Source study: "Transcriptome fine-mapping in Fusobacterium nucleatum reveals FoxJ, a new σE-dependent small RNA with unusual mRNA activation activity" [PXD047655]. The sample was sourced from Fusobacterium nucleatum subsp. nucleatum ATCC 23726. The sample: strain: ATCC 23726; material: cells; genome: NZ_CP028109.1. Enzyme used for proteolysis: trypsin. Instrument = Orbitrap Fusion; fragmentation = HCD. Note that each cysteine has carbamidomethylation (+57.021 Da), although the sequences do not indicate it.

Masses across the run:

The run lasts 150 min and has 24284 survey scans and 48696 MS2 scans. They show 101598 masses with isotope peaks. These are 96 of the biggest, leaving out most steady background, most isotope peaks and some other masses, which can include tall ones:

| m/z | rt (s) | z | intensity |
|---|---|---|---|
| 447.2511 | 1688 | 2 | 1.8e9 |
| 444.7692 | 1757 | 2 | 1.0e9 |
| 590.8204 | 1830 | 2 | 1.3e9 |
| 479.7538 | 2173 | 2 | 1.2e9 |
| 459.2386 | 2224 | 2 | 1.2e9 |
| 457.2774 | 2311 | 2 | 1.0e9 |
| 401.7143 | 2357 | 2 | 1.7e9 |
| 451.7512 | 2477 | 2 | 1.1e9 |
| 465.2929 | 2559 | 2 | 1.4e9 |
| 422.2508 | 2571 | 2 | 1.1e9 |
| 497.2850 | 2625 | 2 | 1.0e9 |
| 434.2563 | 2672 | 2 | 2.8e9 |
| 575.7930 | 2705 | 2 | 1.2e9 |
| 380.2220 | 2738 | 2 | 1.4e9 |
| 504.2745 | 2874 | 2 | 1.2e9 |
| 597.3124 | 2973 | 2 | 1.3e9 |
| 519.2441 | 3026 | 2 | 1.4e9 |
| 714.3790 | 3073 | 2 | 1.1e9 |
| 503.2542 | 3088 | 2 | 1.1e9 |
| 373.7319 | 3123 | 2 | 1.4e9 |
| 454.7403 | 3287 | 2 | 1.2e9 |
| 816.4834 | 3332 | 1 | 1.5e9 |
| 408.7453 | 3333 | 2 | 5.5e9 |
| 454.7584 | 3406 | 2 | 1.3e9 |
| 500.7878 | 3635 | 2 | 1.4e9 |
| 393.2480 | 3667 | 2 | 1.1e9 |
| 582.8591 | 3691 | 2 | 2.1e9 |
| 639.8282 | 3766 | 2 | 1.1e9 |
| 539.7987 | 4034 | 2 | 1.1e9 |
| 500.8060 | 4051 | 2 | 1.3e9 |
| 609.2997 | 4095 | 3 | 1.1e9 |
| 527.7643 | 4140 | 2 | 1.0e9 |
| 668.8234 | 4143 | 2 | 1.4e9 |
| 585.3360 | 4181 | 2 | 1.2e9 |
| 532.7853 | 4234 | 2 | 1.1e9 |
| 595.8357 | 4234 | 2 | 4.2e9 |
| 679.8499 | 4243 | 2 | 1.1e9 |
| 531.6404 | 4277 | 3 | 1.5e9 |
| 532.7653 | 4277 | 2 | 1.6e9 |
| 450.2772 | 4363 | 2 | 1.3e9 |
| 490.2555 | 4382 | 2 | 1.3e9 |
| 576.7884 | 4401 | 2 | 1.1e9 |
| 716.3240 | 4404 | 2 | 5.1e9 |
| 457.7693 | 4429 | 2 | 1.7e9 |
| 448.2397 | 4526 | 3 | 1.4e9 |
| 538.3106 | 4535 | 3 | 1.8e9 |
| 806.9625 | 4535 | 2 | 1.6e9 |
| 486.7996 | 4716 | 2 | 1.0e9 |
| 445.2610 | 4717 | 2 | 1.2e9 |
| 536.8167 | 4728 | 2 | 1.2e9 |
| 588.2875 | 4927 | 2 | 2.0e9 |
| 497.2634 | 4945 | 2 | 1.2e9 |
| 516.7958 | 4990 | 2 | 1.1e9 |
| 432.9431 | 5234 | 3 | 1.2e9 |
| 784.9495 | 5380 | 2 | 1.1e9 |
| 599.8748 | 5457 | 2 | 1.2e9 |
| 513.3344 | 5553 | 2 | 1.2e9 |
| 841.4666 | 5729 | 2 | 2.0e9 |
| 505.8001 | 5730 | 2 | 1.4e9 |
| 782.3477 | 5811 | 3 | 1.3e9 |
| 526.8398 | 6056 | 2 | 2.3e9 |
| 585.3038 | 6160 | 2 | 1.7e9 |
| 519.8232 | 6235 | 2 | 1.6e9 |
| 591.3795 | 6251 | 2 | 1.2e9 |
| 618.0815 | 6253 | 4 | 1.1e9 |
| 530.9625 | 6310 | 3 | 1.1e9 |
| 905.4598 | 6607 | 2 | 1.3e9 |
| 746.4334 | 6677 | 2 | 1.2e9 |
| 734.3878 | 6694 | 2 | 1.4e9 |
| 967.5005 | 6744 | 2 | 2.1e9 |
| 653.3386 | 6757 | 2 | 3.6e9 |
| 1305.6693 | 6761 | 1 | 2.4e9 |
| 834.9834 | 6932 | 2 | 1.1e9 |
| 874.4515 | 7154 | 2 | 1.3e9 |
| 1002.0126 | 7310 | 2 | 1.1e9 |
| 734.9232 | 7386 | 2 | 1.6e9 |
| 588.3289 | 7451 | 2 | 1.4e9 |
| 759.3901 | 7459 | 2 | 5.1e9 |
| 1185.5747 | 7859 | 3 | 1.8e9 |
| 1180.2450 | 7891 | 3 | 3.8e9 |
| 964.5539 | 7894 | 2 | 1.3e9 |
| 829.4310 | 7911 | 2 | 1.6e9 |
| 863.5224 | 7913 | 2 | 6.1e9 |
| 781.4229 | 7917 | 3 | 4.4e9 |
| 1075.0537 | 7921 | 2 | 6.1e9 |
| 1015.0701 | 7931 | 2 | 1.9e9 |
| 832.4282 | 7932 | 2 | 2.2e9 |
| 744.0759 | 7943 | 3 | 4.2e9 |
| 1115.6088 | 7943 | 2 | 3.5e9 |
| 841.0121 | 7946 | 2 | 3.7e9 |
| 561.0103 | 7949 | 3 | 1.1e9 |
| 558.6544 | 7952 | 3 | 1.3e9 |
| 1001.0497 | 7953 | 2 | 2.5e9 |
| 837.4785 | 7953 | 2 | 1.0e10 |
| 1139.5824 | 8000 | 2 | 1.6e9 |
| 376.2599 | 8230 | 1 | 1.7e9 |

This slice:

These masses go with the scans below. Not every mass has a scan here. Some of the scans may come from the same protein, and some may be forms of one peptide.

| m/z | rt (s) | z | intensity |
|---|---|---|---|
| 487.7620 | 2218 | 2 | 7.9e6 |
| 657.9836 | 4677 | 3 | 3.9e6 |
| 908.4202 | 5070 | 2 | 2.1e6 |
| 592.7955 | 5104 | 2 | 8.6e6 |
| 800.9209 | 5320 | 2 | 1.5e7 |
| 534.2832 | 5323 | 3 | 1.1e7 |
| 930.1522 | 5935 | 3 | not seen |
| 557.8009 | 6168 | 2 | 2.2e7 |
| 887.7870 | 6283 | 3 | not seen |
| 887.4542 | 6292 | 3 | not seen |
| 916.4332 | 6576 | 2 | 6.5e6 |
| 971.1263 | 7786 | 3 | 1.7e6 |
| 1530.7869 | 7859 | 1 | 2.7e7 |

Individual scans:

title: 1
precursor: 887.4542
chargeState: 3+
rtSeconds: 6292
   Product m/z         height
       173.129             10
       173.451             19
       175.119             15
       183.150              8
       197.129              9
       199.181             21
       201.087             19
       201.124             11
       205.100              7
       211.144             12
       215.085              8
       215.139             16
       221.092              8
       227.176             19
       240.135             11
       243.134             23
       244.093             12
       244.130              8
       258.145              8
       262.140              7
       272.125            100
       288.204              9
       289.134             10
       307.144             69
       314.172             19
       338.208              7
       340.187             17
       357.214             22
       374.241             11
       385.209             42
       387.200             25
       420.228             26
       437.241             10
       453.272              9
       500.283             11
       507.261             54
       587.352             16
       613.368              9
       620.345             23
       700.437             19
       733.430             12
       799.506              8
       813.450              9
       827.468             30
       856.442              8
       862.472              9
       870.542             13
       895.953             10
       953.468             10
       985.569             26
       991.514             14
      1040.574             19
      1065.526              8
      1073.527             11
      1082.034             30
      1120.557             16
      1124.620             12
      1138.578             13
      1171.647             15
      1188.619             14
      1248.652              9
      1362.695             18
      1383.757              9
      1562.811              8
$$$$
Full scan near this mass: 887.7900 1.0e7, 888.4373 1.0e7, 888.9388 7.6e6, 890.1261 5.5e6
Matched peaks: internal-SL-CO (173.129), internal-LL-CO (199.181), internal-AE (201.087), internal-SL (201.124), internal-EL-CO (215.139), internal-LL (227.176), internal-KE-H2O (240.135), internal-EL (243.134), a3 (244.130), internal-KE (258.145), b3 (272.125), y2-H2O (289.134), y2 (307.144), internal-AEL (314.172), a4 (357.214), b4 (385.209), y3 (420.228), y4 (507.261), y5 (620.345), y6 (733.430), y7 (862.472), y15^2+ (895.953), y16^2+ (953.468), y8 (991.514), y19-NH3^2+ (1073.527), y19^2+ (1082.034), y9 (1120.557), y20^2+ (1138.578), y10 (1248.652), y11 (1362.695), y13 (1562.811)
Interpretation: AAELLGSLDNNSINKEEELLSLCK (99%)
Looks chimeric with: MTEDQWDAVINVNLK (2+, m/z 888.44): y3 (374.241), y5 (587.352), y6 (700.437), y7 (799.506), y8 (870.542), y9 (985.569), y10 (1171.647)

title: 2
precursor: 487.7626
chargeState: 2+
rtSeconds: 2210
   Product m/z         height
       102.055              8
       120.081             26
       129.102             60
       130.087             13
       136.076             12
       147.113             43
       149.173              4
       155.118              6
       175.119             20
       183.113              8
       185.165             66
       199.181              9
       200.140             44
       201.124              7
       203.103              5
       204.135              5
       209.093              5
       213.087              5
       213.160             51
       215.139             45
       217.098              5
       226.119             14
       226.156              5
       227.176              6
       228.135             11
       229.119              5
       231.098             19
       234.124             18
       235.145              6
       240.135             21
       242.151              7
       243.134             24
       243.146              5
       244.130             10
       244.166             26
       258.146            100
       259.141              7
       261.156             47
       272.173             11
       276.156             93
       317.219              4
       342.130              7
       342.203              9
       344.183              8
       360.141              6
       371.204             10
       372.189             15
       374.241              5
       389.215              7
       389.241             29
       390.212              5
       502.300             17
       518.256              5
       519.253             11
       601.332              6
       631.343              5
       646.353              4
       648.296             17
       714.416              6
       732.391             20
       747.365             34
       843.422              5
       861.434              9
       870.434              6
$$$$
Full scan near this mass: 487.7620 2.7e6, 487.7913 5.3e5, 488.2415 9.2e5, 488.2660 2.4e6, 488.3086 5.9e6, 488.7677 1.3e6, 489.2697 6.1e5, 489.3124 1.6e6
Matched peaks: imm(E) (102.055), y1-H2O (129.102), y1-NH3 (130.087), y1 (147.113), a2 (215.139), b2 (243.134), y2-H2O (243.146), y2-NH3 (244.130), y2 (261.156), internal-ETE-H2O (342.130), b3 (344.183), internal-ETE (360.141), y3-H2O (371.204), y3-NH3 (372.189), y3 (389.215), y4 (502.300), y5 (631.343), y6 (732.391), y7-H2O (843.422), y7 (861.434)
Interpretation: IETELQNK (99%)

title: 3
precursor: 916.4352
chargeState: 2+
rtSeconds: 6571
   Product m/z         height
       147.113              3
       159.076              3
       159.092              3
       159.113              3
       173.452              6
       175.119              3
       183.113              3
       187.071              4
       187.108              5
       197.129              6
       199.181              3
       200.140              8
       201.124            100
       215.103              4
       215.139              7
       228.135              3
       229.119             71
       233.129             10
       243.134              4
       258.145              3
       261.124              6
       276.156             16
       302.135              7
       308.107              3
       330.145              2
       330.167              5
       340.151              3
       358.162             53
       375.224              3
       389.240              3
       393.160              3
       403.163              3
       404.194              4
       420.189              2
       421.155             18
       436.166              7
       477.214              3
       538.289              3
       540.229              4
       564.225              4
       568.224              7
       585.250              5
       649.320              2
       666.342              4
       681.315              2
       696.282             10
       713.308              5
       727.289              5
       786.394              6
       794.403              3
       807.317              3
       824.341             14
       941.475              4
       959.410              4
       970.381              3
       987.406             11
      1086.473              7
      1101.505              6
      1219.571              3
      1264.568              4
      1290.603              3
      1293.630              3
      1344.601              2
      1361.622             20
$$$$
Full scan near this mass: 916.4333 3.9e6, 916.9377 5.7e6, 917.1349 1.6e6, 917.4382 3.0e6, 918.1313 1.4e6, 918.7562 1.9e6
Matched peaks: a2 (201.124), internal-IE-CO (215.139), b2 (229.119), internal-PY-CO (233.129), internal-IE (243.134), y2-H2O (258.145), internal-PY (261.124), y2 (276.156), internal-CF (308.107), a3 (330.167), b3-H2O (340.151), b3 (358.162), y3 (375.224), internal-FQQ (404.194), internal-QQY (420.189), internal-PYC (421.155), internal-CFQ (436.166), y4 (538.289), internal-CFQQ (564.225), internal-PYCF (568.224), y5-NH3 (649.320), y5 (666.342), y10^2+ (681.315), internal-PYCFQ (696.282), y6 (794.403), internal-PYCFQQ (824.341), y7 (941.475), y8 (1101.505), y9 (1264.568), y10-NH3 (1344.601), y10 (1361.622)
Interpretation: DIEIPYCFQQYVKE (99%)

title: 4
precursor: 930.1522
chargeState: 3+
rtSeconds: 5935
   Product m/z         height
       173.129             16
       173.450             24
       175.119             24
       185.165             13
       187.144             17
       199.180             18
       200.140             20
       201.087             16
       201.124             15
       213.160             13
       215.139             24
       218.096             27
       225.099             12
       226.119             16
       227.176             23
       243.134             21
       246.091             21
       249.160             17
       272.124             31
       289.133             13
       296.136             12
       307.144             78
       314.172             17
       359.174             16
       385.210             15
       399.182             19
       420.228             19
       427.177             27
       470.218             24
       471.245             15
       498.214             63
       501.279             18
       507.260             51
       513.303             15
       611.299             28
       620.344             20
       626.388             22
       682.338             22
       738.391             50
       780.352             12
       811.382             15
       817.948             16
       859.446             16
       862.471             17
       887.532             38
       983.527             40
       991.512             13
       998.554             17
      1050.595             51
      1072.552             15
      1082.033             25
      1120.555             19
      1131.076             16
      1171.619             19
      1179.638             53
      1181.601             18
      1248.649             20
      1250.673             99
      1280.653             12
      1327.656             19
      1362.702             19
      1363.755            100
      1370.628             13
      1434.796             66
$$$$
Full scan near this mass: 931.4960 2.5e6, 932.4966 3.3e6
Against scan 1, this peptide measures about 128.09 Da heavier. The peaks in common include that scan's y4, y5, y7, y8, y9, y10, y11 and y19^2+. Shifted by that mass: scan 1's b4 to 513.303 (b5 here).
Matched peaks: b2 (200.140), internal-AAE (272.124), y2-H2O (289.133), y2 (307.144), internal-AEL (314.172), internal-AAEL (385.210), y3 (420.228), y4 (507.260), b5 (513.303), y5 (620.344), b6 (626.388), y12^2+ (738.391), y7 (862.471), y8 (991.512), b10 (998.554), y19^2+ (1082.033), y9 (1120.555), y10 (1248.649), y11 (1362.702)
Interpretation: KAAELLGSLDNNSINKEEELLSLCK (99%)
Looks chimeric with: AMSHALAEYGATLVLASR (2+, m/z 930.99): y1 (175.119), b4 (427.177), b5 (498.214), b6 (611.299), b7 (682.338), b8 (811.382), y9 (887.532), y10 (1050.595), y11 (1179.638), y12 (1250.673), y13 (1363.755), y14 (1434.796)

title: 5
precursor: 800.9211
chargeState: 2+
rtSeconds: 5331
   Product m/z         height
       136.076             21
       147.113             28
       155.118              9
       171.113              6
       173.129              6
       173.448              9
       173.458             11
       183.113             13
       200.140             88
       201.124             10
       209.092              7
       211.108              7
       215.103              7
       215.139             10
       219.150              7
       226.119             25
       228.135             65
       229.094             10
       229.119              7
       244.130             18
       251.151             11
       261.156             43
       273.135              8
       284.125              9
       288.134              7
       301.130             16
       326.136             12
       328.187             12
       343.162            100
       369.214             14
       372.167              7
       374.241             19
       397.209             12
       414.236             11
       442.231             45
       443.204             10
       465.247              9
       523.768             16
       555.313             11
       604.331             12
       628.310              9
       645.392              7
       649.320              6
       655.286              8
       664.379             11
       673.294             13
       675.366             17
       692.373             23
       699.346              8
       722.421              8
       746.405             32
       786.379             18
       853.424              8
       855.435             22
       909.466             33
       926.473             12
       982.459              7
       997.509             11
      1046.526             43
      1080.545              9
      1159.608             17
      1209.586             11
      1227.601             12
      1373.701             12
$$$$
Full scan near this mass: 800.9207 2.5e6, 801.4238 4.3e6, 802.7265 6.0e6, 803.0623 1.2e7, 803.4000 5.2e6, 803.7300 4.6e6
Matched peaks: imm(Y) (136.076), y1 (147.113), a2 (200.140), internal-ID-CO (201.124), b2-NH3 (211.108), internal-DV (215.103), b2 (228.135), internal-ID (229.119), y2-NH3 (244.130), internal-IH (251.151), y2 (261.156), internal-HY-CO (273.135), internal-HY (301.130), b3-NH3 (326.136), internal-IDV (328.187), b3 (343.162), internal-HYA (372.167), y3 (374.241), a4 (414.236), b4 (442.231), internal-HYAA (443.204), internal-DVIH (465.247), y9^2+ (523.768), b5 (555.313), y5 (604.331), a6 (664.379), y6 (675.366), b6 (692.373), y7 (746.405), b7 (855.435), y8 (909.466), b8 (926.473), b9 (997.509), y9 (1046.526), b10-H2O (1080.545), y10 (1159.608), b11-H2O (1209.586), b11 (1227.601), y12 (1373.701)
Interpretation: NIDVIHYAATELNK (99%)

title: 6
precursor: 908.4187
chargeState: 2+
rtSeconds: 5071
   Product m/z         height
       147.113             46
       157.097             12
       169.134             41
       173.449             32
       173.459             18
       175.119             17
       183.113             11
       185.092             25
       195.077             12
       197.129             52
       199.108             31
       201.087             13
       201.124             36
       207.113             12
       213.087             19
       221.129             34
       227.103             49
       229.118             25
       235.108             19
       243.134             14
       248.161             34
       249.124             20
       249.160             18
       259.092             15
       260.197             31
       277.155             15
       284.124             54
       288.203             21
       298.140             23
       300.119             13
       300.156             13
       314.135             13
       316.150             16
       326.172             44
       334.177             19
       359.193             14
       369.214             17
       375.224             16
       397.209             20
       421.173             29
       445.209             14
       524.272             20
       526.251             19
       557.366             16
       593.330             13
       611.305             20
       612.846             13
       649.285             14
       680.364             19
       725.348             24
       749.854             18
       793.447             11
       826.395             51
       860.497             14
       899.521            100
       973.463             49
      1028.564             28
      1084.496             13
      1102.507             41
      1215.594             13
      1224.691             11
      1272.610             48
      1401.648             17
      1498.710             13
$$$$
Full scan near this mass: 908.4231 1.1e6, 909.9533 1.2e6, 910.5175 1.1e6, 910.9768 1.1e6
Matched peaks: y1 (147.113), b2-H2O (213.087), y2 (248.161), internal-PEG (284.124), b3-H2O (300.119), internal-EGL (300.156), internal-SPE (314.135), y3-H2O (359.193), internal-PEGL (397.209), y4 (524.272), internal-PEGLE (526.251), y5 (611.305), y6 (725.348), y13^2+ (749.854), y7 (826.395), y8 (973.463), y9-H2O (1084.496), y9 (1102.507), y10 (1215.594), y11 (1272.610), y12 (1401.648), y13 (1498.710)
Interpretation: ETSPEGLEFTNSFETK (99%)

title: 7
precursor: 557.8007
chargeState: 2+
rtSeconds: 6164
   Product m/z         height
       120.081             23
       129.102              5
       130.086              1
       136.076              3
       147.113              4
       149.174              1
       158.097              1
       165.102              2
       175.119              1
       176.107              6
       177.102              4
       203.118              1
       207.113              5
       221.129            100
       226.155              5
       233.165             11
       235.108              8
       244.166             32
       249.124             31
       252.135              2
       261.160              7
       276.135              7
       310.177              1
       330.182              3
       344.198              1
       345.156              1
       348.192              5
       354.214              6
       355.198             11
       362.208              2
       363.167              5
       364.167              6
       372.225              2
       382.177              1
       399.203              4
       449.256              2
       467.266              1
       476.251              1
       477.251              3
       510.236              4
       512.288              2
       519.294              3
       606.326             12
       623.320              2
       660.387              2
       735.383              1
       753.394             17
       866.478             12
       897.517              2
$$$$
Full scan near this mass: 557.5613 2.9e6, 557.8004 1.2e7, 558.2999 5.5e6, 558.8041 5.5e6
Matched peaks: imm(F) (120.081), y1-H2O (129.102), y1-NH3 (130.086), y1 (147.113), internal-FS-CO (207.113), a2 (221.129), y2-H2O (226.155), internal-FL-CO (233.165), internal-FS (235.108), y2 (244.166), b2 (249.124), internal-FL (261.160), internal-FQ (276.135), internal-LFS-H2O (330.182), b3-H2O (344.198), internal-SFQ-H2O (345.156), internal-LFS (348.192), y3-H2O (354.214), y3-NH3 (355.198), b3 (362.208), internal-SFQ (363.167), internal-FSF-H2O (364.167), y3 (372.225), internal-FSF (382.177), internal-FSFQ (510.236), y4 (519.294), y5 (606.326), y6-H2O (735.383), y6 (753.394), y7 (866.478)
Interpretation: TFLFSFQPK (99%)

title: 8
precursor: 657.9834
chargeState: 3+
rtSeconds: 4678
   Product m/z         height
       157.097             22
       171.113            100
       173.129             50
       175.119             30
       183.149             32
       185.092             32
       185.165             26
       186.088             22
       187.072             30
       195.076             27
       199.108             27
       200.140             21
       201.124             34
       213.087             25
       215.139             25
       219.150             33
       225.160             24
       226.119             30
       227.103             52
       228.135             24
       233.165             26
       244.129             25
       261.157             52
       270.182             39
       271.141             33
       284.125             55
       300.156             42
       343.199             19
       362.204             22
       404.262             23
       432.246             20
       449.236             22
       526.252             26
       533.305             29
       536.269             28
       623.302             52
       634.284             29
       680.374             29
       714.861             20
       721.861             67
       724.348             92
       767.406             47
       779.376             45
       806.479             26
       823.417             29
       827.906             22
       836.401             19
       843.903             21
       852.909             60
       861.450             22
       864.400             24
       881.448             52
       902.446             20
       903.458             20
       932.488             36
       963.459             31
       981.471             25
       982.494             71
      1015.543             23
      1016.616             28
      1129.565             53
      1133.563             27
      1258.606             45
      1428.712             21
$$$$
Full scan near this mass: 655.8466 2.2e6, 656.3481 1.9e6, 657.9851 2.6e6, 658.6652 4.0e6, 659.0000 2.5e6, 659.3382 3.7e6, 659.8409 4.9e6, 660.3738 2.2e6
Against scan 6, the neutral mass is about 156.11 Da heavier. Moved by the same mass: scan 6's y2 to 404.262 (y3 here), y4 to 680.374 (y5 here), y5 to 767.406 (y6 here), y6 to 881.448 (y7 here), y7 to 982.494 (y8 here).
Matched peaks: y1 (175.119), b2-H2O (213.087), internal-PEG (284.125), internal-EGL (300.156), y3 (404.262), internal-PEGLE (526.252), y4 (533.305), y5 (680.374), y12^2+ (714.861), y6 (767.406), y13^2+ (779.376), y14^2+ (827.906), y7 (881.448), y8 (982.494), y9 (1129.565), y10 (1258.606), y12 (1428.712)
Interpretation: ETSPEGLEFTNSFETKR (99%)

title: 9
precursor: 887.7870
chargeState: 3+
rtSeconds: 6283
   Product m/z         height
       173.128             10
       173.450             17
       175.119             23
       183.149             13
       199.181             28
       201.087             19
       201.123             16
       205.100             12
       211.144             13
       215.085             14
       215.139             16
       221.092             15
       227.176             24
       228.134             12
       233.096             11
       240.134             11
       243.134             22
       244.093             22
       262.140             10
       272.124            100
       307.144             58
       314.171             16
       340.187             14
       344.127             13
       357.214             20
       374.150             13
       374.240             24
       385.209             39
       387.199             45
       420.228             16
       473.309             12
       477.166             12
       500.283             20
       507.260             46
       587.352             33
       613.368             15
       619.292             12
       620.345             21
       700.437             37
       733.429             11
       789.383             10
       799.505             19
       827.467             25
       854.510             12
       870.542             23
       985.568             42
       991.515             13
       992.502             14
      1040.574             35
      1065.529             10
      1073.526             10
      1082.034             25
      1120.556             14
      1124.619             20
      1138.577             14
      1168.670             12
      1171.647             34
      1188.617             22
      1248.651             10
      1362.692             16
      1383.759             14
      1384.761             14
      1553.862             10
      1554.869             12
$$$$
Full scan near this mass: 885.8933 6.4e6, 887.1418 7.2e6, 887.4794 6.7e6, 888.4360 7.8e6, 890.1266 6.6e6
Matched peaks: b3 (272.124), y2 (307.144), internal-AEL (314.171), a4 (357.214), b4 (385.209), y3 (420.228), y4 (507.260), y5 (620.345), y6 (733.429), y8 (991.515), y19-NH3^2+ (1073.526), y19^2+ (1082.034), y9 (1120.556), y20^2+ (1138.577), y10 (1248.651), y11 (1362.692)
Interpretation: AAELLGSLDNNSINKEEELLSLCK via the M+1 peak (99%)

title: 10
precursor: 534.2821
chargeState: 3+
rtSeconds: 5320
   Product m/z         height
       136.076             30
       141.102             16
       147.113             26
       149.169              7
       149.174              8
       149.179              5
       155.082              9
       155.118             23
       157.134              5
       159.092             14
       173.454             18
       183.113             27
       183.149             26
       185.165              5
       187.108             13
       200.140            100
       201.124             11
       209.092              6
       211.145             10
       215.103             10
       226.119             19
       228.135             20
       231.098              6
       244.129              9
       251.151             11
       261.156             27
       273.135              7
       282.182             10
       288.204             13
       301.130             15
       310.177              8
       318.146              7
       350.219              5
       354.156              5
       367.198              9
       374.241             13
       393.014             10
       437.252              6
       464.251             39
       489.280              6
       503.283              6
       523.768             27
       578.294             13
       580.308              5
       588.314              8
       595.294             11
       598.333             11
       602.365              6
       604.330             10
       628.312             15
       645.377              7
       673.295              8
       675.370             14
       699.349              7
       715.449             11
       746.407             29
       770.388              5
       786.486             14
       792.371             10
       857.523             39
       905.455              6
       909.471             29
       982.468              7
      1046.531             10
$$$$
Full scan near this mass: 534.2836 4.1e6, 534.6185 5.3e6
Same neutral mass as scan 5, in a different charge state and at about the same time. Shared peaks include scan 5's y2, y3, y5, y6, y7, y8, y9 and y9^2+.
Matched peaks: imm(Y) (136.076), y1 (147.113), a2 (200.140), b2 (228.135), y2-NH3 (244.129), y2 (261.156), internal-VIH (350.219), y3 (374.241), y4 (503.283), y9^2+ (523.768), y10^2+ (580.308), y5 (604.330), y6 (675.370), y7 (746.407), y8 (909.471), y9 (1046.531)
Interpretation: NIDVIHYAATELNK (99%)
Looks chimeric with: AGAWKYDIVMPGYK (3+, m/z 533.61): y2 (310.177), y3 (367.198), y4 (464.251), y5 (595.294), b7 (792.371), b8 (905.455)

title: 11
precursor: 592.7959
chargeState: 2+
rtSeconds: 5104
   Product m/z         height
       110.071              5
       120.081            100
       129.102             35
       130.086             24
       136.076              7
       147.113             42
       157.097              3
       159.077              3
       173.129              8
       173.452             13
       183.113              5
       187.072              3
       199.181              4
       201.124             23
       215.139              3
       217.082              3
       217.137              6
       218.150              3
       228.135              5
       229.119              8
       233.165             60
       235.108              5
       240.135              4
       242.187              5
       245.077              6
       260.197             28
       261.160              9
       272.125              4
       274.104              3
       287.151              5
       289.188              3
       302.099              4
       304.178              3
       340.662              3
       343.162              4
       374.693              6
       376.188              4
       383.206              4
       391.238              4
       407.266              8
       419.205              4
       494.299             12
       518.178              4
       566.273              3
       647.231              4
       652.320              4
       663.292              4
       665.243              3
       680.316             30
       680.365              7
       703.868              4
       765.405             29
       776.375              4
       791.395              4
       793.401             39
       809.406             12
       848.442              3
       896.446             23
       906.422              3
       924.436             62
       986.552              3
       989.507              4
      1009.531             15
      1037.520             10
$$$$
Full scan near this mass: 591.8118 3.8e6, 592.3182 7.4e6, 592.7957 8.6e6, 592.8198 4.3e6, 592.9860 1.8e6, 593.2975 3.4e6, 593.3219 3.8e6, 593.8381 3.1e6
Matched peaks: imm(F) (120.081), y1-H2O (129.102), y1-NH3 (130.086), y1 (147.113), internal-EG-CO (159.077), internal-EG (187.072), internal-LD-CO (201.124), internal-ES (217.082), internal-LD (229.119), a2 (233.165), internal-SF (235.108), y2-H2O (242.187), internal-DE (245.077), y2 (260.197), b2 (261.160), internal-GES (274.104), internal-DEG (302.099), b3 (376.188), y3 (407.266), y4 (494.299), y6 (680.365), y7-H2O (791.395), y7 (809.406), y8-H2O (906.422), y8 (924.436), y9 (1037.520)
Interpretation: FLDEGESFLK (99%)
Looks chimeric with: FRDFNLMLK (2+, m/z 592.32): b2 (304.178), y3 (391.238), b3 (419.205), b4 (566.273), b5 (680.316), b6 (793.401)

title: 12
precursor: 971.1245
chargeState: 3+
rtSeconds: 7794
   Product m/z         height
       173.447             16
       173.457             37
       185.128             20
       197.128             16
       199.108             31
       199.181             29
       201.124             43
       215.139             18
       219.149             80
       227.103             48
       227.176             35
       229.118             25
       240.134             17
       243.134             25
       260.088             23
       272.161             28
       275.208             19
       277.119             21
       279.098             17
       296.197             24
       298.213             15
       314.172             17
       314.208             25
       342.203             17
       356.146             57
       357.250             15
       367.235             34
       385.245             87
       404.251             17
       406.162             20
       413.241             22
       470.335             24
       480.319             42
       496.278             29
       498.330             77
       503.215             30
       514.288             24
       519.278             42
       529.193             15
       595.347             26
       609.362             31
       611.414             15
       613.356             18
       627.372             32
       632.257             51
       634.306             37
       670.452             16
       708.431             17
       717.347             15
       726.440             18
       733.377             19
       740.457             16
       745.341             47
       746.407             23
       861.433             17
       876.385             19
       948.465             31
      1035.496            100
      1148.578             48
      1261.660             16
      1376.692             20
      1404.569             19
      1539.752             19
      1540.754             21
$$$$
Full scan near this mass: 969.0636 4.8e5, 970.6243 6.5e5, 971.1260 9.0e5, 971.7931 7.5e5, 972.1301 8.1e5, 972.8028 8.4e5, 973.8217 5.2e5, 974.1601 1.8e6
Matched peaks: a2 (219.149), y2 (275.208), internal-LLS-H2O (296.197), internal-LLS (314.208), internal-DLL (342.203), internal-PEE (356.146), y3 (404.251), internal-EEF (406.162), internal-PEEF (503.215), y4 (519.278), internal-SYYD (529.193), internal-PEEFE (632.257), internal-PEEFEI (745.341), y6 (746.407), y7 (861.433), y8 (948.465), y9 (1035.496), y10 (1148.578), y11 (1261.660), y12 (1376.692), y13 (1539.752), y13 isotope (1540.754)
Interpretation: FVPEEFEIMSYYDLLSSDNIDEKK (90%)

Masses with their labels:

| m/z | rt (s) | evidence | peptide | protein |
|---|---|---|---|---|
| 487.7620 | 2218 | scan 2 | IETELQNK | Uncharacterized protein (D5RBW8) |
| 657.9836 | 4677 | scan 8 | ETSPEGLEFTNSFETKR | Uncharacterized protein (D5RFR0) |
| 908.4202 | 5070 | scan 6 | ETSPEGLEFTNSFETK | Uncharacterized protein (D5RFR0) |
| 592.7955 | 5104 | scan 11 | FLDEGESFLK | Uncharacterized protein (D5RFR0) |
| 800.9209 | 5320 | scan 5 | NIDVIHYAATELNK | Uncharacterized protein (D5RBW8) |
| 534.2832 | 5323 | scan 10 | NIDVIHYAATELNK | Uncharacterized protein (D5RBW8) |
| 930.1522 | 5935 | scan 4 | KAAELLGSLDNNSINKEEELLSLCK | Uncharacterized protein (D5RBW8) |
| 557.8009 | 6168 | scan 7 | TFLFSFQPK | Uncharacterized protein (D5RBW8) |
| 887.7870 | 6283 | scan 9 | AAELLGSLDNNSINKEEELLSLCK via the M+1 peak | Uncharacterized protein (D5RBW8) |
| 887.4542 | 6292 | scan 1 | AAELLGSLDNNSINKEEELLSLCK | Uncharacterized protein (D5RBW8) |
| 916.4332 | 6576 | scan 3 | DIEIPYCFQQYVKE | Uncharacterized protein (D5RBW8) |
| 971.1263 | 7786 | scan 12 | FVPEEFEIMSYYDLLSSDNIDEKK | Uncharacterized protein (D5RBW8) |
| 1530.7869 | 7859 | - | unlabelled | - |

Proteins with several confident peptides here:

- Scans 1, 2, 3, 4, 5, 7, 9, 10 and 12: 7 peptides of Uncharacterized protein (HMPREF0397_0703, D5RBW8). These scans cover residues 112-144, 161-182, 219-243 and 295-308 of its 308 residues.
- Scans 6, 8 and 11: 3 peptides of Uncharacterized protein (HMPREF0397_2045, D5RFR0). These scans cover residues 81-97 and 148-157 of its 157 residues.